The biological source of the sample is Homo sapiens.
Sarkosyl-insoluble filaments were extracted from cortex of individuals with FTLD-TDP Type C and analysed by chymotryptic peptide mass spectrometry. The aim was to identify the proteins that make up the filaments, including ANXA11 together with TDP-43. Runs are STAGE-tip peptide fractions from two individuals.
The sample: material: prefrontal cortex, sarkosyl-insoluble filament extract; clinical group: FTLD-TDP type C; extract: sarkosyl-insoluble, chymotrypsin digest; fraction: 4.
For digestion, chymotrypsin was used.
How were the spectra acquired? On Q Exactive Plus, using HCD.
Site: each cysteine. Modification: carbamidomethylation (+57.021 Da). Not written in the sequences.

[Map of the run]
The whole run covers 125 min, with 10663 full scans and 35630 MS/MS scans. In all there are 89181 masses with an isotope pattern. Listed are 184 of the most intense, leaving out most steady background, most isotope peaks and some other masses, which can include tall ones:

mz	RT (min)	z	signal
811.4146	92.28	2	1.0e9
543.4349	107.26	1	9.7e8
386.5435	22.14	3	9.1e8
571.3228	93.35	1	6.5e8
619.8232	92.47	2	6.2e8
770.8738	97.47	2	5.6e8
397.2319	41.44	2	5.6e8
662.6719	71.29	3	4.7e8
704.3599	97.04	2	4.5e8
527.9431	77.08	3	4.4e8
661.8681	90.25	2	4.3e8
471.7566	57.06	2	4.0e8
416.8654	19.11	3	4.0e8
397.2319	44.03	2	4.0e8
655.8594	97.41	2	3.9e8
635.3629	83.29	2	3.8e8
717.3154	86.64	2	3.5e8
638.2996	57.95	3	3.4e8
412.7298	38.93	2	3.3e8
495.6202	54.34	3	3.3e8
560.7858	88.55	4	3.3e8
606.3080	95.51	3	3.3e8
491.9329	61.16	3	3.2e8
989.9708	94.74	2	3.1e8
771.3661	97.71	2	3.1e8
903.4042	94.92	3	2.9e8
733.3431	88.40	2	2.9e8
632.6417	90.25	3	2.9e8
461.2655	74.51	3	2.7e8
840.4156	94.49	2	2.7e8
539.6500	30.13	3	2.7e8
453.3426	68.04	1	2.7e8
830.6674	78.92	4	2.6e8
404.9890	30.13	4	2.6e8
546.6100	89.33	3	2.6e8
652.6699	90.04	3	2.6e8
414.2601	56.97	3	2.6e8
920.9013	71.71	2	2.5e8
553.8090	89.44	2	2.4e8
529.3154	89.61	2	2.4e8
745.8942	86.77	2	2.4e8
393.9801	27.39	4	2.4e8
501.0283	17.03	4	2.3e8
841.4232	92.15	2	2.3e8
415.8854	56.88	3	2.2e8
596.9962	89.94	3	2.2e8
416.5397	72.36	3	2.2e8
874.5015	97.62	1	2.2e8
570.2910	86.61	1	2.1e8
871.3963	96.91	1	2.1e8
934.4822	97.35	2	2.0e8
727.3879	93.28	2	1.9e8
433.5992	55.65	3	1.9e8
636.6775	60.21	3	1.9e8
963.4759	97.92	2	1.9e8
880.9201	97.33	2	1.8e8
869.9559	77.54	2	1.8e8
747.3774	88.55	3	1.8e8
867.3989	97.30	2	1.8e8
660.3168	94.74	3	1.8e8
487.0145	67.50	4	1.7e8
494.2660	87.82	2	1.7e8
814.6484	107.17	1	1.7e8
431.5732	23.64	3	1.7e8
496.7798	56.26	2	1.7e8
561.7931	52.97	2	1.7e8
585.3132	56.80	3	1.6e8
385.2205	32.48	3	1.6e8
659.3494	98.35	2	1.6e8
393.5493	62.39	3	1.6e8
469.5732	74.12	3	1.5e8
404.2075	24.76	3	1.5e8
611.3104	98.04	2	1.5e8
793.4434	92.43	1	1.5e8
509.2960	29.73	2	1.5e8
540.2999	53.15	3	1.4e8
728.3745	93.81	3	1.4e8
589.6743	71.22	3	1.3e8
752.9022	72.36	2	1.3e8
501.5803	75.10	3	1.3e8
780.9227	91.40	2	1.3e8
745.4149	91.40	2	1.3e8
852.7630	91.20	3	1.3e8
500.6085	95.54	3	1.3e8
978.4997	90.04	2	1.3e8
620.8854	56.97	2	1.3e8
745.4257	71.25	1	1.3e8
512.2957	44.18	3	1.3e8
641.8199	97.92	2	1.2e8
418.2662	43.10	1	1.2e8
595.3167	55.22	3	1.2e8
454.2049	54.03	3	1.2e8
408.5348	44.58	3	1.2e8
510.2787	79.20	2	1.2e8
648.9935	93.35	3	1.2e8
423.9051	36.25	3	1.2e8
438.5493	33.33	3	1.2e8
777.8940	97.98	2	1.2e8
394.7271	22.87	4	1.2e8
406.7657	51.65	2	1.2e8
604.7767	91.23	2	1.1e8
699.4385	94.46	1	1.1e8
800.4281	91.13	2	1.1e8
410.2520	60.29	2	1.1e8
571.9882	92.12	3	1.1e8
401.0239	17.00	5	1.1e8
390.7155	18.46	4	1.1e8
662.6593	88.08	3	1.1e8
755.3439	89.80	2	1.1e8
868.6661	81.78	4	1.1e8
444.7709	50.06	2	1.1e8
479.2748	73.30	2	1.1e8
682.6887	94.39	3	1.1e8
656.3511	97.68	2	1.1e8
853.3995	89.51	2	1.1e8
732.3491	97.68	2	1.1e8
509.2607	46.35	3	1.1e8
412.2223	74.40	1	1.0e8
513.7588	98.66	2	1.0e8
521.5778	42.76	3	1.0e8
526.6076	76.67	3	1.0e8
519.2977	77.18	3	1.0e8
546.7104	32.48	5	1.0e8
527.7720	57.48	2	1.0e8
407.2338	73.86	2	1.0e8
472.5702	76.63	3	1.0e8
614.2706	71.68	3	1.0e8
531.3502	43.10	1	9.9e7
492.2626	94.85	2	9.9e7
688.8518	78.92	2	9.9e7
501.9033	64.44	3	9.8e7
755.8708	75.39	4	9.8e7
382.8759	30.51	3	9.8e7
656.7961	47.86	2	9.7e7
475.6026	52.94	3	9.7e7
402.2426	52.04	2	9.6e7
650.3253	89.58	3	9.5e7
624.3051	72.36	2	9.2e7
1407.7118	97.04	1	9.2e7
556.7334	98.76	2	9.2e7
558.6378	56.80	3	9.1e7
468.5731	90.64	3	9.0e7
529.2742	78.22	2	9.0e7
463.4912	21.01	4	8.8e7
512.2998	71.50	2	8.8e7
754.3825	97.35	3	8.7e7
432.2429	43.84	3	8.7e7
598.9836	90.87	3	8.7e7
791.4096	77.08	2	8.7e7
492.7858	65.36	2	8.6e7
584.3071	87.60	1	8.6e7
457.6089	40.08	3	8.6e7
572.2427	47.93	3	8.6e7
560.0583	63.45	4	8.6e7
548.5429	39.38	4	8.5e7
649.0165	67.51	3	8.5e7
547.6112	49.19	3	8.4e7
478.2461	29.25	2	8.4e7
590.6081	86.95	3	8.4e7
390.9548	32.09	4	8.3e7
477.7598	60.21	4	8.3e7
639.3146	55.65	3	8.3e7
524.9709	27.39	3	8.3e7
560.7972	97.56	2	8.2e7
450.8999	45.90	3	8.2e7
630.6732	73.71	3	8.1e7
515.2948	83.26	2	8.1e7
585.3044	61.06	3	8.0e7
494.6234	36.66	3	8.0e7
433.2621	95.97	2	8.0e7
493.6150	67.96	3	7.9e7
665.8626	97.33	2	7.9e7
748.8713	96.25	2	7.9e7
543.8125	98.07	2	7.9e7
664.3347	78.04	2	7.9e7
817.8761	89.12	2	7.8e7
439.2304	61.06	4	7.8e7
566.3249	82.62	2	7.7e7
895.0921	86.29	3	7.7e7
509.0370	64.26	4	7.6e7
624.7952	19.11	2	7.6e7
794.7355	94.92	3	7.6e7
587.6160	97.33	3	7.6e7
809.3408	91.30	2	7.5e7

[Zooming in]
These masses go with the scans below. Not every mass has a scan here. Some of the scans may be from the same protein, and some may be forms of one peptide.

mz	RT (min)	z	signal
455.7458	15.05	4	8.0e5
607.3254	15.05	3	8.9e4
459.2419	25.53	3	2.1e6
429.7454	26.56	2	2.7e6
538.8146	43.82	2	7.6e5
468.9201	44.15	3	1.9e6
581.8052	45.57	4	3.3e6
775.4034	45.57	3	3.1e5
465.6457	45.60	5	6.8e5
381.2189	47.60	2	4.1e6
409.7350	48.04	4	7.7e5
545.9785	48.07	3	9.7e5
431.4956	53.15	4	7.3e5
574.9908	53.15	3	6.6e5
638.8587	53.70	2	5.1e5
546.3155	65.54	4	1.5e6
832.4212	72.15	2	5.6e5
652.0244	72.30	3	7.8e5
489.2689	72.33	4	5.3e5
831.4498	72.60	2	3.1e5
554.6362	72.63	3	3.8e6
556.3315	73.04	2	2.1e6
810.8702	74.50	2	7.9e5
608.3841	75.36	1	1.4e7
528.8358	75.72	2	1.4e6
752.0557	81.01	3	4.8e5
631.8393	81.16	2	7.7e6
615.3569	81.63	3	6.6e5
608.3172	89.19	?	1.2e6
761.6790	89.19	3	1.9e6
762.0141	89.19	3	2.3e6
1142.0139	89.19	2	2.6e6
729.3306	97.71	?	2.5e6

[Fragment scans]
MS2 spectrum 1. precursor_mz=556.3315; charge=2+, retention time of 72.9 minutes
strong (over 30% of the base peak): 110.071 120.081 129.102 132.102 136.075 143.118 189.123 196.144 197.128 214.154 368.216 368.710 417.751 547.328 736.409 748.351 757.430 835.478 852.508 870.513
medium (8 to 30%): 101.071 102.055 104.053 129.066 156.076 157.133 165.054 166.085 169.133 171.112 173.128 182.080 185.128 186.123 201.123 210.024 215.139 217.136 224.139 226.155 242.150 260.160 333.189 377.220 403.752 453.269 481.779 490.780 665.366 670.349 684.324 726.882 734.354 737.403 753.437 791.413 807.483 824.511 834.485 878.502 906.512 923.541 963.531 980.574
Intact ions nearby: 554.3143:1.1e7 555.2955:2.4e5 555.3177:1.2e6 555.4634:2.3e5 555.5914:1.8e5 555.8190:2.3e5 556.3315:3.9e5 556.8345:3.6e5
Annotated peaks:
132.102	y(1) +L
189.123	y(2) +G
260.160	y(3) +A
757.430	y(8)
870.513	y(9) +L
242.150	b(2) +QL
753.437	b(7)
377.220	b(7)^2+
852.508	b(8) +V
923.541	b(9) +A
490.780	b(10)^2+ +G
171.112	y(2)-18
224.139	b(2)-18
665.366	b(6)-17
333.189	b(6)-17^2+
736.409	b(7)-17
368.216	b(7)-18^2+
368.710	b(7)-17^2+
835.478	b(8)-17
417.751	b(8)-18^2+
906.512	b(9)-17
453.269	b(9)-18^2+
963.531	b(10)-17
481.779	b(10)-18^2+
101.071	a(1)
214.154	a(2)
824.511	a(8)
547.328	precursor-18^2+
129.066	internal AG
Best hit: QLLGRNAVAGL (prob. 0.99)
Source protein: 85/88 kDa calcium-independent phospholipase A2 (PLA2G6, O60733)

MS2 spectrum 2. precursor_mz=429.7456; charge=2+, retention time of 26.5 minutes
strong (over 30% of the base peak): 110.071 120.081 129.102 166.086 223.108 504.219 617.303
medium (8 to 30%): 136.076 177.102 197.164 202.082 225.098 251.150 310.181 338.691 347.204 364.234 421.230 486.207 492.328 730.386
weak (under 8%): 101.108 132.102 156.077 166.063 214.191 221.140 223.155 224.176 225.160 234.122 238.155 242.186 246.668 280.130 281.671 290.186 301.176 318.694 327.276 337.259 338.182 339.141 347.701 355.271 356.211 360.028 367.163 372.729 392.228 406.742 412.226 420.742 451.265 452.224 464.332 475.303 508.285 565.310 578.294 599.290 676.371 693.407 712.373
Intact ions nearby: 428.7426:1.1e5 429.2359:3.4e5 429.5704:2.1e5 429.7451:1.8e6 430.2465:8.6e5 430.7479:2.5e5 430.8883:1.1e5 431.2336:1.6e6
Annotated peaks:
166.086	y(1) +F
223.108	y(2) +G
280.130	y(3) +G
367.163	y(4) +S
504.219	y(5) +H
617.303	y(6) +I
730.386	y(7) +I
242.186	b(2) +KI
355.271	b(3) +I
492.328	b(4) +H
246.668	b(4)^2+
290.186	b(5)^2+ +S
318.694	b(6)^2+ +G
693.407	b(7) +G
347.204	b(7)^2+
486.207	y(5)-18
599.290	y(6)-18
712.373	y(7)-18
224.176	b(2)-18
225.160	b(2)-17
337.259	b(3)-18
475.303	b(4)-17
238.155	b(4)-17^2+
281.671	b(5)-17^2+
310.181	b(6)-17^2+
676.371	b(7)-17
338.691	b(7)-17^2+
101.108	a(1)
214.191	a(2)
327.276	a(3)
464.332	a(4)
420.742	precursor-18^2+
421.230	precursor-17^2+
202.082	internal SGG
223.155	internal IH-28
225.098	internal HS
251.150	internal IH
338.182	internal IHS
339.141	internal HSGG
364.234	internal IIH
451.265	internal IIHS
110.071	imm. H
120.081	imm. F
Best hit: KIIHSGGF (prob. 0.99)
Source protein: Guanine nucleotide-binding protein G(z) subunit alpha (GNAZ, P19086)

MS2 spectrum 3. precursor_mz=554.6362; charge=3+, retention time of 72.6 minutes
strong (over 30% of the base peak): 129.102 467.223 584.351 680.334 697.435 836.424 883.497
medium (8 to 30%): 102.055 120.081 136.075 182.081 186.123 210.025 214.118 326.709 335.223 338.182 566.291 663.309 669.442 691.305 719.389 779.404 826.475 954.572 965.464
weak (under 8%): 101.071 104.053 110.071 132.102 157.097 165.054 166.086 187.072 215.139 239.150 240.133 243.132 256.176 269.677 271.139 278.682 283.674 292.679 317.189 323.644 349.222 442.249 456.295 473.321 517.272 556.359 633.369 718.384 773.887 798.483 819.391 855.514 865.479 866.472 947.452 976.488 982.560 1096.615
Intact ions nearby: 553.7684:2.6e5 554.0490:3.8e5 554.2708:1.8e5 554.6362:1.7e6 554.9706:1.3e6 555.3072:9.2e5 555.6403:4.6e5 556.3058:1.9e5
Annotated peaks:
182.081	y(1) +Y
338.182	y(2) +R
467.223	y(3) +E
566.291	y(4) +V
680.334	y(5) +N
779.404	y(6) +V
836.424	y(7) +G
965.464	y(8) +E
256.176	b(2) +VR
456.295	b(4) +LS
584.351	b(5) +Q
292.679	b(5)^2+
697.435	b(6) +L
349.222	b(6)^2+
826.475	b(7) +E
883.497	b(8) +G
442.249	b(8)^2+
982.560	b(9) +V
1096.615	b(10) +N
663.309	y(5)-17
819.391	y(7)-17
947.452	y(8)-18
239.150	b(2)-17
120.081	b(2)-17^2+
283.674	b(5)-18^2+
865.479	b(8)-18
866.472	b(8)-17
556.359	a(5)
669.442	a(6)
798.483	a(7)
954.572	a(9)
129.102	internal GV-28
157.097	internal GV
186.123	internal VN-28
187.072	internal EG
214.118	internal VN
215.139	internal LE-28
243.132	internal LE
271.139	internal GVN
101.071	imm. Q
102.055	imm. E
136.075	imm. Y
Best hit: VRLSQLEGVNVERY (prob. 0.99)
Source protein: Vacuolar protein sorting-associated protein 35 (VPS35, Q96QK1)

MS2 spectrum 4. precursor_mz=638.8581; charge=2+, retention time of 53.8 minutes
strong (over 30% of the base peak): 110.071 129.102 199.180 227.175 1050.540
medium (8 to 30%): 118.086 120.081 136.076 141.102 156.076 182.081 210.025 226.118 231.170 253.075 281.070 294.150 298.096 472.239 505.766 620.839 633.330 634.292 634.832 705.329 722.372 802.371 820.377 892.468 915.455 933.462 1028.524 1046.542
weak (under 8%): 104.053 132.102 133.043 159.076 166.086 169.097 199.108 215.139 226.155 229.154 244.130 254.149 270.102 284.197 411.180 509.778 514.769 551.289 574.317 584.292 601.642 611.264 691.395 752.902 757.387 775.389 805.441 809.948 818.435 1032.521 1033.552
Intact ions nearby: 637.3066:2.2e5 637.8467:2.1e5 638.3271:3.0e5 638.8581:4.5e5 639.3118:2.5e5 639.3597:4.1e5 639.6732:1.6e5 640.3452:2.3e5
Annotated peaks:
118.086	y(1) +V
231.170	y(2) +I
691.395	y(7)
805.441	y(8) +N
892.468	y(9) +S
1050.540	y(11) +GT
227.175	b(2) +LL
284.197	b(3) +G
1046.542	b(11)
1032.521	y(11)-18
514.769	b(11)-18^2+
199.180	a(2)
Best hit: LLGTSNSGKSTIV (prob. 0.99)
Source protein: Guanine nucleotide-binding protein G(z) subunit alpha (GNAZ, P19086)

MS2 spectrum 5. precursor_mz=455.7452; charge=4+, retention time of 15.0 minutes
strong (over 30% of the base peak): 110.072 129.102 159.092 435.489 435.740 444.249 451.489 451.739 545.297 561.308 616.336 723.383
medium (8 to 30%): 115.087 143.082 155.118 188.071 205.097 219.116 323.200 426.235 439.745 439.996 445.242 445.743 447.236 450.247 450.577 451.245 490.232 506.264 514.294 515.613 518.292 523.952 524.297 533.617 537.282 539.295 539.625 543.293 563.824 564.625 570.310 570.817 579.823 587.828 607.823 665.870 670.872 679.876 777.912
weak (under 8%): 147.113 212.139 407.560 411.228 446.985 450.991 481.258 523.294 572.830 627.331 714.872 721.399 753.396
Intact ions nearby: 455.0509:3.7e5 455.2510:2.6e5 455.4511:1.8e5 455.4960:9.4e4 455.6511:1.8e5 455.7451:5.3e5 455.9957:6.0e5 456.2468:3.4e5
Annotated peaks:
205.097	y(1) +W
587.828	y(9)^2+
616.336	y(10)^2+ +G
411.228	y(10)^3+
665.870	y(11)^2+ +V
444.249	y(11)^3+
723.383	y(12)^2+ +D
515.613	y(13)^3+ +V
564.625	y(14)^3+ +M[+15.9949]
490.232	b(4)
539.295	b(14)^3+
607.823	y(10)-17^2+
714.872	y(12)-17^2+
212.139	b(2)-64
426.235	b(4)-64
439.745	precursor-64^4+
451.245	precursor-18^4+
451.489	precursor-17^4+
159.092	imm. W
439.996	precursor-64^4+ M+1
451.739	precursor-17^4+ M+1
539.625	b(14)^3+ M+1
Best hit: KM[+15.9949]VDVGGQRSERKKW (prob. 0.99)
Source protein: Guanine nucleotide-binding protein G(z) subunit alpha (GNAZ, P19086)

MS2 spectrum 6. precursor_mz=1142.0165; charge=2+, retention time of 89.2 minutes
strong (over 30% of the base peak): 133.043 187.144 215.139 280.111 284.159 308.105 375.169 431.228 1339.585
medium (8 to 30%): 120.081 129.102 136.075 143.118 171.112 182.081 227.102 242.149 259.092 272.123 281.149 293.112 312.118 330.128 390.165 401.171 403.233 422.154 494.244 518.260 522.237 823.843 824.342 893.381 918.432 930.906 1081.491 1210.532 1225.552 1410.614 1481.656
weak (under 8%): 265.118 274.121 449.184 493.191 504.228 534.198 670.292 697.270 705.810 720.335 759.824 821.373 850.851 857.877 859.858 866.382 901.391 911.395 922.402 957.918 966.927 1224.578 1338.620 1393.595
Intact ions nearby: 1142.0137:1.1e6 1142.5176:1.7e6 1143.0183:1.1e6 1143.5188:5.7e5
Annotated peaks:
182.081	y(1) +Y
281.149	y(2) +V
215.139	b(2) +TI
375.169	b(3) +C
522.237	b(4) +F
911.395	b(7) +PEY
1224.578	b(10) +KGQ
1338.620	b(11) +N
720.335	b(12)^2+ +T
866.382	b(14)^2+ +YE
930.906	b(15)^2+ +E
504.228	b(4)-18
893.381	b(7)-18
857.877	b(14)-17^2+
922.402	b(15)-17^2+
957.918	b(16)-17^2+
187.144	a(2)
494.244	a(4)
242.149	internal AAV
272.123	internal EAA
312.118	internal EEA-18
330.128	internal EEA
390.165	internal PEY
422.154	internal YEE
493.191	internal YEEA
518.260	internal PEYK
534.198	internal CFPE
120.081	imm. F
133.043	imm. C(cam)
136.075	imm. Y
Best hit: TICFPEYKGQNTYEEAAVY (prob. 0.99)
Source protein: Guanine nucleotide-binding protein G(z) subunit alpha (GNAZ, P19086)

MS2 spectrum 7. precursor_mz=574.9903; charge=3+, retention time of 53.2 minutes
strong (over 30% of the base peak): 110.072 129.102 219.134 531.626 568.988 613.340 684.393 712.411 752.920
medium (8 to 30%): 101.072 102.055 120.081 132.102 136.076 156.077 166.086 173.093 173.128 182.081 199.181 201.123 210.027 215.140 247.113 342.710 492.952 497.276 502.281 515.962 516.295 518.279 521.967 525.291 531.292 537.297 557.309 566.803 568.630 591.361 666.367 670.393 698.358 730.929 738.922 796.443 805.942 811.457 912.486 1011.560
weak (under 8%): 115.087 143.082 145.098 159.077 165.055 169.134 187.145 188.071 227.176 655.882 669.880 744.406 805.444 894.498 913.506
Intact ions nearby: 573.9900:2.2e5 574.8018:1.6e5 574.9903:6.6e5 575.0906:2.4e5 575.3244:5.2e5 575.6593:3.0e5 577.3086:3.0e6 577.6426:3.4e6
Annotated peaks:
132.102	y(1) +L
219.134	y(2) +S
698.358	y(6)
912.486	y(8) +TL
1011.560	y(9) +V
613.340	b(6)
712.411	b(7) +V
591.361	b(11)^2+
655.882	b(12)^2+ +E
684.393	b(13)^2+ +G
752.920	b(14)^2+ +H
796.443	b(15)^2+ +S
201.123	y(2)-18
497.276	y(9)-18^2+
744.406	b(14)-17^2+
568.988	precursor-18^3+
145.098	internal TA-28
173.093	internal TA
187.145	internal TL-28
215.140	internal TL
101.072	imm. Q
102.055	imm. E
110.072	imm. H
Best hit: GQRVTAVVTLREGHSL (prob. 0.99)
Source protein: Malonate--CoA ligase ACSF3, mitochondrial (ACSF3, Q4G176)

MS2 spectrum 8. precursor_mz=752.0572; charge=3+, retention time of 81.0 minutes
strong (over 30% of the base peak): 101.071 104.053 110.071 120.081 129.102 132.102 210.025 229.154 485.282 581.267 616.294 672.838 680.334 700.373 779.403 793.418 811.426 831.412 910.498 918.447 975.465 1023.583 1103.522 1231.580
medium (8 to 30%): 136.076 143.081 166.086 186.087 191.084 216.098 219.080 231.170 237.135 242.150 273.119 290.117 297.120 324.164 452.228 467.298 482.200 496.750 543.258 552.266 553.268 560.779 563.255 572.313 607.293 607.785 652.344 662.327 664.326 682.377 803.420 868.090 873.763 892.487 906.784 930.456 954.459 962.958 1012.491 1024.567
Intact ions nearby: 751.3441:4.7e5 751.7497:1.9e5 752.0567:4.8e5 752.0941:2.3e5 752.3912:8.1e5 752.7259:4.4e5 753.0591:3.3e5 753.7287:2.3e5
Annotated peaks:
132.102	y(1) +L
231.170	y(2) +V
467.298	y(4) +HV
811.426	y(7) +EQS
910.498	y(8) +V
1023.583	y(9) +L
485.282	b(4)
572.313	b(5) +S
700.373	b(6) +Q
831.412	b(7) +M
918.447	b(8) +S
975.465	b(9) +G
1103.522	b(10) +Q
552.266	b(10)^2+
1231.580	b(11) +Q
616.294	b(11)^2+
672.838	b(12)^2+ +L
962.958	b(17)^2+
1012.491	b(18)^2+ +V
793.418	y(7)-18
892.487	y(8)-18
543.258	b(10)-18^2+
607.293	b(11)-18^2+
607.785	b(11)-17^2+
664.326	b(12)-17^2+
954.459	b(17)-17^2+
803.420	a(7)
186.087	internal GQ
191.084	internal MS-28
216.098	internal QS
219.080	internal MS
237.135	internal HV
242.150	internal LQ
273.119	internal SGQ
324.164	internal SHV
452.228	internal QSHV
482.200	internal EQSH
101.071	imm. Q
104.053	imm. M
110.071	imm. H
Best hit: SRLQSQMSGQQLVEQSHVVL (prob. 0.99)
Source protein: Bifunctional coenzyme A synthase (COASY, Q13057)

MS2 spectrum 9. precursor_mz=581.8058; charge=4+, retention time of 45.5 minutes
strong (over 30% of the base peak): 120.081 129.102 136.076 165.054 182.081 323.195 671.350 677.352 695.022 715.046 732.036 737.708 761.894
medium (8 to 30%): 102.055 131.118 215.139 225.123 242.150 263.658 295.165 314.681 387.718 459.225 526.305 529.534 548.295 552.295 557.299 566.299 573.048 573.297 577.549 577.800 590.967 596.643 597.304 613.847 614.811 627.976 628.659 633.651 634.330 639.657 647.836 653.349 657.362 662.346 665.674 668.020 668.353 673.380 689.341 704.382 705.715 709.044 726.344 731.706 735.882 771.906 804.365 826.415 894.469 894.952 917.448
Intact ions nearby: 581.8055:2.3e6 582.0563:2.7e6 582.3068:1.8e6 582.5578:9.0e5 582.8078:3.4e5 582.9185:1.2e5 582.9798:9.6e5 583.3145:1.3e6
Annotated peaks:
182.081	y(1) +Y
295.165	y(2) +I
552.295	y(4) +KE
653.349	y(5) +T
647.836	y(10)^2+
704.382	y(11)^2+ +L
761.894	y(12)^2+ +D
826.415	y(13)^2+ +E
695.022	y(16)^3+ +RQF
737.708	y(17)^3+ +Q
242.150	b(2) +IQ
526.305	b(4) +RQ
263.658	b(4)^2+
673.380	b(5) +F
917.448	b(7) +ED
459.225	b(7)^2+
771.906	b(12)^2+
634.330	b(15)^3+ +ETK
677.352	b(16)^3+ +E
715.046	b(17)^3+ +I
225.123	b(2)-17
577.549	precursor-17^4+
102.055	imm. E
120.081	imm. F
136.076	imm. Y
577.800	precursor-17^4+ M+1
Best hit: IQRQFEDLNRNKETKEIY (prob. 0.99)
Source protein: Guanine nucleotide-binding protein G(z) subunit alpha (GNAZ, P19086)

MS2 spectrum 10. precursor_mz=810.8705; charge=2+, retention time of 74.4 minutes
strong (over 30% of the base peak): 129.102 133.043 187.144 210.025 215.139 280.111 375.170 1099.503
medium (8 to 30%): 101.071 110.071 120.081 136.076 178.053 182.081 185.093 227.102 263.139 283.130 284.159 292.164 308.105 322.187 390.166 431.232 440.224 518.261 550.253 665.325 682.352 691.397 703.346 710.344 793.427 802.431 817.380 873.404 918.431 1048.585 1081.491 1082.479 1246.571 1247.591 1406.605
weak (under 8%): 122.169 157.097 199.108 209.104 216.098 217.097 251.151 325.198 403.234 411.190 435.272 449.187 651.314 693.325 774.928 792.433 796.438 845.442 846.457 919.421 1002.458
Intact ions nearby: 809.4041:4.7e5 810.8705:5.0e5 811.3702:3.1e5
Against scan 6, the neutral mass is about 662.29 Da lighter. The peaks in common include that scan's b(2), b(3) and y(1).
Annotated peaks:
182.081	y(1) +Y
283.130	y(2) +T
710.344	y(6)
873.404	y(7) +Y
1002.458	y(8) +E
1099.503	y(9) +P
550.253	y(9)^2+
1246.571	y(10) +F
1406.605	y(11) +C
215.139	b(2) +TI
375.170	b(3) +C
693.325	y(6)-17
1081.491	y(9)-18
1082.479	y(9)-17
187.144	a(2)
199.108	internal PE-28
216.098	internal NT
227.102	internal PE
280.111	internal CF-28
292.164	internal YK
308.105	internal CF
390.166	internal PEY
518.261	internal PEYK
101.071	imm. Q
120.081	imm. F
133.043	imm. C(cam)
136.076	imm. Y
Best hit: TICFPEYKGQNTY (prob. 0.99)
Source protein: Guanine nucleotide-binding protein G(z) subunit alpha (GNAZ, P19086)

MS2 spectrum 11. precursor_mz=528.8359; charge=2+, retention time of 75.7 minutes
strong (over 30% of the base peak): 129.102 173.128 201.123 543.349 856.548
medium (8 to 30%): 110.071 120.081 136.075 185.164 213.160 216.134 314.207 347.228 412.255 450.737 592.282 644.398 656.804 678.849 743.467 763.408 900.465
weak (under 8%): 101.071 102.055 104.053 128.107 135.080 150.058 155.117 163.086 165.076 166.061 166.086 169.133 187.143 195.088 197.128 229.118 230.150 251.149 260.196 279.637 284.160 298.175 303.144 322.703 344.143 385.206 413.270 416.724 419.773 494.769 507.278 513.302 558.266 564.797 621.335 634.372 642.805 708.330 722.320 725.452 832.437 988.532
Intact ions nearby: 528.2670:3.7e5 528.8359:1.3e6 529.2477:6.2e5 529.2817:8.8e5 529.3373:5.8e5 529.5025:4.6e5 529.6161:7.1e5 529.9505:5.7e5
Annotated peaks:
260.196	y(2) +KL
347.228	y(3) +S
543.349	y(5) +PV
644.398	y(6) +T
322.703	y(6)^2+
743.467	y(7) +V
856.548	y(8) +I
201.123	b(2) +TV
314.207	b(3) +I
413.270	b(4) +V
725.452	y(7)-18
419.773	y(8)-18^2+
173.128	a(2)
169.133	internal PV-28
185.164	internal VI-28
197.128	internal PV
213.160	internal VI
216.134	internal SK
284.160	internal PVS
298.175	internal VTP
385.206	internal TPVS
412.255	internal PVSK
Best hit: TVIVTPVSKL (prob. 0.99)
Source protein: E3 ubiquitin-protein ligase Itchy homolog (ITCH, Q96J02)

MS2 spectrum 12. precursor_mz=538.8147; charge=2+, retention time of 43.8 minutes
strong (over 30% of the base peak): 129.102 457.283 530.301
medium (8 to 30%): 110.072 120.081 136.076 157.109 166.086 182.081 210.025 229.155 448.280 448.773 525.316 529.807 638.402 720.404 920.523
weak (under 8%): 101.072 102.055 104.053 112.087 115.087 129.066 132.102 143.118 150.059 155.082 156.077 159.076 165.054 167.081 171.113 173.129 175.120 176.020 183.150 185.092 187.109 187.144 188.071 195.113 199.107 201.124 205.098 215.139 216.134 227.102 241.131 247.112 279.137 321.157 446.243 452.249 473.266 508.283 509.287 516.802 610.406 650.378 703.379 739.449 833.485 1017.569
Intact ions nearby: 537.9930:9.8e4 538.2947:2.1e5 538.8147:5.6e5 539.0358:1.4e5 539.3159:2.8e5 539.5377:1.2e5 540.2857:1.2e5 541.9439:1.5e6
Annotated peaks:
182.081	y(1) +Y
720.404	y(6)
833.485	y(7) +I
920.523	y(8) +S
525.316	b(5)
638.402	b(6) +I
739.449	b(7) +T
448.280	b(8)^2+ +R
321.157	y(2)-17
703.379	y(6)-17
452.249	y(8)-17^2+
508.283	b(5)-17
610.406	a(6)
529.807	precursor-18^2+
530.301	precursor-17^2+
112.087	imm. R-17
136.076	imm. Y
Best hit: RSIPAITRY (prob. 0.99)
Source protein: Derlin-1 (DERL1, Q9BUN8)

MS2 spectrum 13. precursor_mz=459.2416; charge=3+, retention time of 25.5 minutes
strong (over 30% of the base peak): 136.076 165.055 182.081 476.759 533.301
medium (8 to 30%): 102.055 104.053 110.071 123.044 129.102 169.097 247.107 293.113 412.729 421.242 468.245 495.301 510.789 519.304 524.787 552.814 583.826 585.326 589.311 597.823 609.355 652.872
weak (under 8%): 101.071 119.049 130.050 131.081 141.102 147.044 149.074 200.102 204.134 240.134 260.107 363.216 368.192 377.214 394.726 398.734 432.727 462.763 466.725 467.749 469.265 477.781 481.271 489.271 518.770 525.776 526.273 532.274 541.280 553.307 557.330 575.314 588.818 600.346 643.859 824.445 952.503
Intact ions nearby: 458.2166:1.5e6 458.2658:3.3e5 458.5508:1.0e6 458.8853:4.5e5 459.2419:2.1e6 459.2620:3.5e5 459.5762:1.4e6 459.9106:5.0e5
Annotated peaks:
182.081	y(1) +Y
585.326	b(4)
377.214	b(6)^2+ +PA
824.445	b(7) +A
412.729	b(7)^2+
952.503	b(8) +Q
476.759	b(8)^2+
533.301	b(9)^2+ +L
597.823	b(10)^2+ +E
293.113	y(2)-18
467.749	b(8)-18^2+
468.245	b(8)-17^2+
524.787	b(9)-17^2+
588.818	b(10)-18^2+
589.311	b(10)-17^2+
557.330	a(4)
141.102	internal PA-28
169.097	internal PA
200.102	internal AQ
240.134	internal PAA
363.216	internal KHP
368.192	internal PAAQ
101.071	imm. Q
102.055	imm. E
110.071	imm. H
136.076	imm. Y
Best hit: YRKHPAAQLEY (prob. 0.99)
Source protein: Malonate--CoA ligase ACSF3, mitochondrial (ACSF3, Q4G176)

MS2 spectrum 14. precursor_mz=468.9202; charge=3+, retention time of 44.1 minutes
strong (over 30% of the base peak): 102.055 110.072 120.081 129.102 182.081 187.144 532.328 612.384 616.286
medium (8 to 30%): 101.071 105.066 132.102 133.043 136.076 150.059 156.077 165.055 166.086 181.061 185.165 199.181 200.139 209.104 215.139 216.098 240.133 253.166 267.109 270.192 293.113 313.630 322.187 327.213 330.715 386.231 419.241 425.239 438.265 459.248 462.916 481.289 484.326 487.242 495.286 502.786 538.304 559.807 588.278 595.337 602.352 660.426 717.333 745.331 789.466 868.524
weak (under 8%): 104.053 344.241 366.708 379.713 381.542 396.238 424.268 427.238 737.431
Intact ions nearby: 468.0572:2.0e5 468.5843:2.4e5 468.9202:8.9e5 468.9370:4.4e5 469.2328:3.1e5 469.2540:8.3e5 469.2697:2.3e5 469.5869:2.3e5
Annotated peaks:
150.059	y(1) +M
419.241	y(3) +RL
532.328	y(4) +I
660.426	y(5) +K
330.715	y(5)^2+
789.466	y(6) +E
327.213	b(3) +RAV
487.242	b(4) +C
616.286	b(5) +E
745.331	b(6) +E
386.231	y(6)-18^2+
459.248	a(4)
717.333	a(6)
462.916	precursor-18^3+
102.055	imm. E
104.053	imm. M
133.043	imm. C(cam)
Best hit: RAVCEEKIRLM (prob. 0.99)
Source protein: Malonate--CoA ligase ACSF3, mitochondrial (ACSF3, Q4G176)

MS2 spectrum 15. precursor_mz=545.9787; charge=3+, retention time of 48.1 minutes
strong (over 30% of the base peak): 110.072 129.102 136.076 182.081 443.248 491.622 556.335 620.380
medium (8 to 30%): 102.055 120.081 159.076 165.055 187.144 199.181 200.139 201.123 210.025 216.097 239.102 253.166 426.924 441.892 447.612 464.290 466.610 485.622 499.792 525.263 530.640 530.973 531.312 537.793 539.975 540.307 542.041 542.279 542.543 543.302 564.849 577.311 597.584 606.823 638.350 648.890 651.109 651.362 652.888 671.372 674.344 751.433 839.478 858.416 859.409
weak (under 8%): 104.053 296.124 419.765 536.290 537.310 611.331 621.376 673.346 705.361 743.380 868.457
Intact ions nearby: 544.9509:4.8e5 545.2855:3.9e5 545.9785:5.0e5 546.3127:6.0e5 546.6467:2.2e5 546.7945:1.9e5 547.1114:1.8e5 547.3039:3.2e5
Annotated peaks:
182.081	y(1) +Y
239.102	y(2) +G
296.124	y(3) +G
525.263	y(5) +KT
638.350	y(6) +I
751.433	y(7) +I
577.311	y(11)^2+
443.248	b(8)^2+
499.792	b(9)^2+ +I
556.335	b(10)^2+ +I
620.380	b(11)^2+ +K
253.166	b(2)-17
868.457	b(8)-17
539.975	precursor-18^3+
540.307	precursor-17^3+
159.076	internal TG
216.097	internal TGG
136.076	imm. Y
Best hit: IRGRTSVDIIKTGGY (prob. 0.99)
Source protein: Malonate--CoA ligase ACSF3, mitochondrial (ACSF3, Q4G176)

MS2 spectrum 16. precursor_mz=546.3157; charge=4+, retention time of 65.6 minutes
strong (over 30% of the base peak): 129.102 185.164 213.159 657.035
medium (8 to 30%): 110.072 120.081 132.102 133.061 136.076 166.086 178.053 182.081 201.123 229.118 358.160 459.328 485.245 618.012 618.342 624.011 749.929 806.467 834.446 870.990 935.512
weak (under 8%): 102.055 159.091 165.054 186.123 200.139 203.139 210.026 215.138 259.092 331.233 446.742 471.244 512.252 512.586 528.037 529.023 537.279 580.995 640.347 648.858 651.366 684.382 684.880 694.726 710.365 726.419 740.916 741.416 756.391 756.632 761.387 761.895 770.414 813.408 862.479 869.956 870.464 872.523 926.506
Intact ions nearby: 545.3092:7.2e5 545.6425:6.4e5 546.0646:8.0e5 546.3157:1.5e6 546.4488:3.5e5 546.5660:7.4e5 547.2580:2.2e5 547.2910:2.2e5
Annotated peaks:
132.102	y(1) +L
203.139	y(2) +A
331.233	y(3) +K
459.328	y(4) +K
749.929	y(13)^2+
806.467	y(14)^2+ +I
870.990	y(15)^2+ +E
580.995	y(15)^3+
935.512	y(16)^2+ +E
624.011	y(16)^3+
657.035	y(17)^3+ +V
694.726	y(18)^3+ +L
213.159	b(2) +VL
740.916	y(13)-18^2+
741.416	y(13)-17^2+
862.479	y(15)-17^2+
926.506	y(16)-18^2+
185.164	a(2)
186.123	internal GK
200.139	internal KA
201.123	internal VE-28
229.118	internal VE
259.092	internal EE
358.160	internal VEE
471.244	internal LVEE
102.055	imm. E
Best hit: VLVEEIPRNQMGKIDKKAL selected as M+1 (prob. 0.99)
Source protein: Malonate--CoA ligase ACSF3, mitochondrial (ACSF3, Q4G176)

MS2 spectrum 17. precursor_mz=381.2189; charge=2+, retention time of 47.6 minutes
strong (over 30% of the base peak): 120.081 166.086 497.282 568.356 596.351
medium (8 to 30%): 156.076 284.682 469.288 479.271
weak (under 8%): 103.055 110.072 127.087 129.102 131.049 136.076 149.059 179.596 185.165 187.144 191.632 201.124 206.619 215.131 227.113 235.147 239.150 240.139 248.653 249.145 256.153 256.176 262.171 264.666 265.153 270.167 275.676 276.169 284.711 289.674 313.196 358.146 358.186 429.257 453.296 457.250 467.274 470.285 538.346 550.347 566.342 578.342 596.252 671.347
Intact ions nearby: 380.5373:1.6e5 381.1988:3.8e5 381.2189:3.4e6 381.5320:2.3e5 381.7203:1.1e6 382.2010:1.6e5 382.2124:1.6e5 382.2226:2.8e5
Annotated peaks:
166.086	y(1) +F
265.153	y(2) +V
256.176	b(2) +VR
313.196	b(3) +G
497.282	b(5) +PS
249.145	b(5)^2+
596.351	b(6) +V
239.150	b(2)-17
479.271	b(5)-18
240.139	b(5)-18^2+
578.342	b(6)-18
289.674	b(6)-18^2+
469.288	a(5)
568.356	a(6)
120.081	imm. F
Best hit: VRGPSVF (prob. 0.55)
Source protein: Malonate--CoA ligase ACSF3, mitochondrial (ACSF3, Q4G176), if the peptide is right

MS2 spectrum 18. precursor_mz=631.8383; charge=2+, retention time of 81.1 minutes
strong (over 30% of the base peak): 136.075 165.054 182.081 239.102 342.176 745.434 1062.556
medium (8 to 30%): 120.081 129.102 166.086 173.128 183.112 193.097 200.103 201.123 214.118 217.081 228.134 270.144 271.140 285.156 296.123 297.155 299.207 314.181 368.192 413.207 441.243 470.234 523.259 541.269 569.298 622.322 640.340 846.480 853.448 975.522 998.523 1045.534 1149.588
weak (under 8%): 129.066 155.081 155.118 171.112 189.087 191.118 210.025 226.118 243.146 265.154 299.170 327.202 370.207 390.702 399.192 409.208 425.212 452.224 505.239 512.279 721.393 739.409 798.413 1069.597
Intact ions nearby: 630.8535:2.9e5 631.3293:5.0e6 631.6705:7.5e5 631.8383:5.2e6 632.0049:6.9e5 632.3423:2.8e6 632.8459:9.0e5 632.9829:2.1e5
Annotated peaks:
166.086	y(1) +F
265.154	y(2) +V
745.434	y(6)
846.480	y(7) +T
975.522	y(8) +E
1062.556	y(9) +S
1149.588	y(10) +S
201.123	b(2) +LS
998.523	b(9)
1045.534	y(9)-17
183.112	b(2)-18
270.144	b(3)-18
173.128	a(2)
327.202	internal INV
120.081	imm. F
Best hit: LSSETPRINVF (prob. 0.99)
Source protein: Malonate--CoA ligase ACSF3, mitochondrial (ACSF3, Q4G176)

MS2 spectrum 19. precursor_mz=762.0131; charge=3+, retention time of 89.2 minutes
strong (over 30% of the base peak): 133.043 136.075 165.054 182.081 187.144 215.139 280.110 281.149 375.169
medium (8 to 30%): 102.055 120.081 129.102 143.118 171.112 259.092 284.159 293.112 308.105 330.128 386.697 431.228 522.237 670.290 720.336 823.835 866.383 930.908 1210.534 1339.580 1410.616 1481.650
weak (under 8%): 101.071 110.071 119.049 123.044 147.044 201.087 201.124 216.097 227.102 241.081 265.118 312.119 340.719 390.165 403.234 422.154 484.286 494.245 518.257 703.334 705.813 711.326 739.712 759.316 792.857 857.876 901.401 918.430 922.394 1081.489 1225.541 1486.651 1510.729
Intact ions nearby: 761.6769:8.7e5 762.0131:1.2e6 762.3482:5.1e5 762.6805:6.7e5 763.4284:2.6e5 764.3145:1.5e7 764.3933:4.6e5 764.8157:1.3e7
Annotated peaks:
182.081	y(1) +Y
281.149	y(2) +V
215.139	b(2) +TI
375.169	b(3) +C
522.237	b(4) +F
720.336	b(12)^2+
866.383	b(14)^2+ +YE
930.908	b(15)^2+ +E
711.326	b(12)-18^2+
792.857	b(13)-18^2+
857.876	b(14)-17^2+
922.394	b(15)-17^2+
187.144	a(2)
494.245	a(4)
143.118	internal AV-28
171.112	internal AV
201.087	internal EA
216.097	internal NT
227.102	internal PE
241.081	internal EE-18
259.092	internal EE
265.118	internal TY
280.110	internal CF-28
293.112	internal EY
308.105	internal CF
312.119	internal EEA-18
330.128	internal EEA
390.165	internal PEY
422.154	internal YEE
518.257	internal PEYK
101.071	imm. Q
102.055	imm. E
120.081	imm. F
133.043	imm. C(cam)
136.075	imm. Y
Best hit: TICFPEYKGQNTYEEAAVY selected as M+1 (prob. 0.90)
Source protein: Guanine nucleotide-binding protein G(z) subunit alpha (GNAZ, P19086)

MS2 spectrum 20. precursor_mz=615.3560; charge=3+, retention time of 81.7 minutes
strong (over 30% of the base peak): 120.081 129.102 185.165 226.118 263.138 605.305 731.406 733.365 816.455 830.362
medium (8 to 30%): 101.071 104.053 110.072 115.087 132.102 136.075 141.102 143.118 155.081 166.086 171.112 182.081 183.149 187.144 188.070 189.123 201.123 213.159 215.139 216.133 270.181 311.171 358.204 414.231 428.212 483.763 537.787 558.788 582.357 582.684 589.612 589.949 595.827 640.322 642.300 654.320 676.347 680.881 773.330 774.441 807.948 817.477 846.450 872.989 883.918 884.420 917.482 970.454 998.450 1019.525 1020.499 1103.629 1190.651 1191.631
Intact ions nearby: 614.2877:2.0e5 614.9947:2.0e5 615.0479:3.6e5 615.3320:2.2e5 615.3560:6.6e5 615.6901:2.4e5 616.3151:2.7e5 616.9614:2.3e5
Annotated peaks:
132.102	y(1) +L
774.441	y(7)
1103.629	y(11)
1190.651	y(12) +S
595.827	y(12)^2+
680.881	y(14)^2+ +GI
731.406	y(15)^2+ +T
816.455	y(17)^2+ +GL
872.989	y(18)^2+ +I
213.159	b(2) +VI
270.181	b(3) +G
807.948	y(17)-17^2+
185.165	a(2)
101.071	imm. Q
Best hit: VIGLTGISGSGKSSIAQRL (prob. 0.99)
Source protein: Bifunctional coenzyme A synthase (COASY, Q13057)

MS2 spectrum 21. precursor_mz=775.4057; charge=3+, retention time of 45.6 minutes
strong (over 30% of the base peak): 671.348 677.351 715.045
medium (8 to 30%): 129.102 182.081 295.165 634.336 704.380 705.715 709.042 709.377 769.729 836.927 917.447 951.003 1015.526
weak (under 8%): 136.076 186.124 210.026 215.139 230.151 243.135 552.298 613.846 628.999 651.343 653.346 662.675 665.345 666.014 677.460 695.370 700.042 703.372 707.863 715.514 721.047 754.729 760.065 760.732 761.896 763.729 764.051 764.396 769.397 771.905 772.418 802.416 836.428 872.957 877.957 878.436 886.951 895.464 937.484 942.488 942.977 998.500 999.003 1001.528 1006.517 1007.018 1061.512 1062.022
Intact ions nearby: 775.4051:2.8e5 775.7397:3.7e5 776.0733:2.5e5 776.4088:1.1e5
The same neutral mass as scan 9, in a different charge state and at about the same time. Shared peaks include scan 9's b(7), b(12)^2+, y(1), y(2), y(4), y(5), y(11)^2+ and y(12)^2+.
Annotated peaks:
182.081	y(1) +Y
295.165	y(2) +I
552.298	y(4) +KE
653.346	y(5) +T
704.380	y(11)^2+
761.896	y(12)^2+ +D
802.416	b(6)
917.447	b(7) +D
707.863	b(11)^2+
771.905	b(12)^2+ +K
836.428	b(13)^2+ +E
886.951	b(14)^2+ +T
951.003	b(15)^2+ +K
1015.526	b(16)^2+ +E
1006.517	y(8)-18
695.370	y(11)-18^2+
877.957	b(14)-18^2+
878.436	b(14)-17^2+
942.488	b(15)-17^2+
1007.018	b(16)-17^2+
769.397	precursor-18^3+
769.729	precursor-17^3+
136.076	imm. Y
836.927	b(13)^2+ M+1
Best hit: IQRQFEDLNRNKETKEIY (prob. 0.99)
Source protein: Guanine nucleotide-binding protein G(z) subunit alpha (GNAZ, P19086)

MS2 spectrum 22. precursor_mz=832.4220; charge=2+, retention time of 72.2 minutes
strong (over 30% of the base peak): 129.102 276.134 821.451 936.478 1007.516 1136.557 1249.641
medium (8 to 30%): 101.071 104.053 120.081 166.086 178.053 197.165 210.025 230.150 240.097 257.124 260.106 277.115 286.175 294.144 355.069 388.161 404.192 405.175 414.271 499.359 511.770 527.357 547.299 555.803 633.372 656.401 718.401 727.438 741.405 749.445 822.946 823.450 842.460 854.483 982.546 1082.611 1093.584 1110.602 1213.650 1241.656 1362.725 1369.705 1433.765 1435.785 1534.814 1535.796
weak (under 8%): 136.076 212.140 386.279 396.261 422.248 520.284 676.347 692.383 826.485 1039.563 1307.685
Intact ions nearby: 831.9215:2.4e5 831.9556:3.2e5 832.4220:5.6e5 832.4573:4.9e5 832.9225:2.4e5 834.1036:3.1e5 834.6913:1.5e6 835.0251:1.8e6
Annotated peaks:
166.086	y(1) +F
294.144	y(2) +Q
741.405	b(6)
854.483	b(7) +L
982.546	b(8) +Q
1039.563	b(9) +G
520.284	b(9)^2+
1110.602	b(10) +A
555.803	b(10)^2+
1241.656	b(11) +M
1369.705	b(12) +Q
276.134	y(2)-18
277.115	y(2)-17
404.192	y(3)-18
405.175	y(3)-17
511.770	b(9)-17^2+
1093.584	b(10)-17
676.347	b(12)-18^2+
101.071	a(1)
826.485	a(7)
1082.611	a(10)
1213.650	a(11)
257.124	internal QGA
260.106	internal GAM
388.161	internal MQQ
104.053	imm. M
120.081	imm. F
Best hit: QLQRSQLQGAMQQF selected as M+1 (prob. 0.98)
Source protein: E3 ubiquitin-protein ligase Itchy homolog (ITCH, Q96J02)

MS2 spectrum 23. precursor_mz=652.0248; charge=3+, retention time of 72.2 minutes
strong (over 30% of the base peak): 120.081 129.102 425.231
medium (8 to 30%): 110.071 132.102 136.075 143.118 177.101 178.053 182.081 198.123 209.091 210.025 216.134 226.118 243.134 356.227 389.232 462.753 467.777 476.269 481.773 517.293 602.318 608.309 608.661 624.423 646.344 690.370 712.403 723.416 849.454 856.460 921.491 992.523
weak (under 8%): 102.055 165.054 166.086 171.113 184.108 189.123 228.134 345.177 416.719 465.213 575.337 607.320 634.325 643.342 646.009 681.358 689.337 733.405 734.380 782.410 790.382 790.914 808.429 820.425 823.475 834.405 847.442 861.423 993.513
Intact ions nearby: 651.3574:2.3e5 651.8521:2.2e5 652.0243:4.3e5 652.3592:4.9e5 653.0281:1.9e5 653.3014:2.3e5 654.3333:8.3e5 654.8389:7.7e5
Annotated peaks:
132.102	y(1) +L
389.232	y(3) +KE
476.269	y(4) +S
575.337	y(5) +V
733.405	y(7) +SA
921.491	y(9) +TS
992.523	y(10) +A
856.460	y(16)^2+
356.227	b(3) +NKL
712.403	b(6) +NLE
849.454	b(7) +H
425.231	b(7)^2+
481.773	b(8)^2+ +I
517.293	b(9)^2+ +A
690.370	b(13)^2+
243.134	y(2)-18
734.380	y(14)-17^2+
790.914	y(15)-18^2+
226.118	b(2)-17
416.719	b(7)-17^2+
602.318	b(11)-18^2+
681.358	b(13)-18^2+
646.344	precursor-17^3+
345.177	internal SKE
102.055	imm. E
110.071	imm. H
Best hit: NKLNLEHIATSSAVSKEL (prob. 0.99)
Source protein: Vacuolar protein sorting-associated protein 35 (VPS35, Q96QK1)

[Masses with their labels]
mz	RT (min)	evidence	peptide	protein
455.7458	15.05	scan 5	KM[+15.9949]VDVGGQRSERKKW	GNAZ
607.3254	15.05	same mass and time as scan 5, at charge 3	KM[+15.9949]VDVGGQRSERKKW	GNAZ
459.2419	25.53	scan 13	YRKHPAAQLEY	ACSF3
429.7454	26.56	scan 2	KIIHSGGF	GNAZ
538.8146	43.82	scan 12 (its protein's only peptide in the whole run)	RSIPAITRY	DERL1 (rests on one peptide)
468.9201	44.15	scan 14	RAVCEEKIRLM	ACSF3
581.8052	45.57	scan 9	IQRQFEDLNRNKETKEIY	GNAZ
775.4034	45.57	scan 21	IQRQFEDLNRNKETKEIY	GNAZ
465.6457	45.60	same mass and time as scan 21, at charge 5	IQRQFEDLNRNKETKEIY	GNAZ
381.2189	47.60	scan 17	VRGPSVF (uncertain)	ACSF3, if the peptide is right
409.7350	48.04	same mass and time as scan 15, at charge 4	IRGRTSVDIIKTGGY	ACSF3
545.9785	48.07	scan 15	IRGRTSVDIIKTGGY	ACSF3
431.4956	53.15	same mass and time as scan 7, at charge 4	GQRVTAVVTLREGHSL	ACSF3
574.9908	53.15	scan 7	GQRVTAVVTLREGHSL	ACSF3
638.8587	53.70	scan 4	LLGTSNSGKSTIV	GNAZ
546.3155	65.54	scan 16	VLVEEIPRNQMGKIDKKAL selected as M+1	ACSF3
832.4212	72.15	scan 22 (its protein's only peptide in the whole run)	QLQRSQLQGAMQQF selected as M+1	ITCH (rests on one peptide)
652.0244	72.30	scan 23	NKLNLEHIATSSAVSKEL	VPS35
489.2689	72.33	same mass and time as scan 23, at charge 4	NKLNLEHIATSSAVSKEL	VPS35
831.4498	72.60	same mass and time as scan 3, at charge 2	VRLSQLEGVNVERY	VPS35
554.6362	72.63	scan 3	VRLSQLEGVNVERY	VPS35
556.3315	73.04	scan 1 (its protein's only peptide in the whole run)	QLLGRNAVAGL	PLA2G6 (rests on one peptide)
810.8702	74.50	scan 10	TICFPEYKGQNTY	GNAZ
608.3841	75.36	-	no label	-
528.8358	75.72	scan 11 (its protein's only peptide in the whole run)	TVIVTPVSKL	ITCH (rests on one peptide)
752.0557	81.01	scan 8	SRLQSQMSGQQLVEQSHVVL	COASY
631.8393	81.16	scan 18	LSSETPRINVF	ACSF3
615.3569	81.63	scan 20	VIGLTGISGSGKSSIAQRL	COASY
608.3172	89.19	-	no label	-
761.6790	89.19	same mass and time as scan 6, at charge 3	TICFPEYKGQNTYEEAAVY	GNAZ
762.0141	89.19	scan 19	TICFPEYKGQNTYEEAAVY selected as M+1	GNAZ
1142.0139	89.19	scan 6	TICFPEYKGQNTYEEAAVY	GNAZ
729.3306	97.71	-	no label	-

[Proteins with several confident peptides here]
- Scans 2, 4, 5, 6, 9, 10, 19 and 21: 6 peptides of Guanine nucleotide-binding protein G(z) subunit alpha (GNAZ, P19086). These scans cover residues 38-50, 54-61, 198-212 and 285-321 of its 355 residues.
- Scans 3 and 23: 2 peptides of Vacuolar protein sorting-associated protein 35 (VPS35, Q96QK1). These scans cover residues 225-238 and 381-398 of its 796 residues.
- Scans 7, 13, 14, 15, 16 and 18: 6 peptides of Malonate--CoA ligase ACSF3, mitochondrial (ACSF3, Q4G176). These scans cover residues 126-136, 280-290, 318-328, 468-482, 513-528 and 551-569 of its 576 residues. Scan 17 may belong here too.
- Scans 8 and 20: 2 peptides of Bifunctional coenzyme A synthase (COASY, Q13057). These scans cover residues 360-378 and 513-532 of its 564 residues.
- Scans 11 and 22: 2 peptides of E3 ubiquitin-protein ligase Itchy homolog (ITCH, Q96J02). These scans cover residues 70-79 and 401-414 of its 903 residues.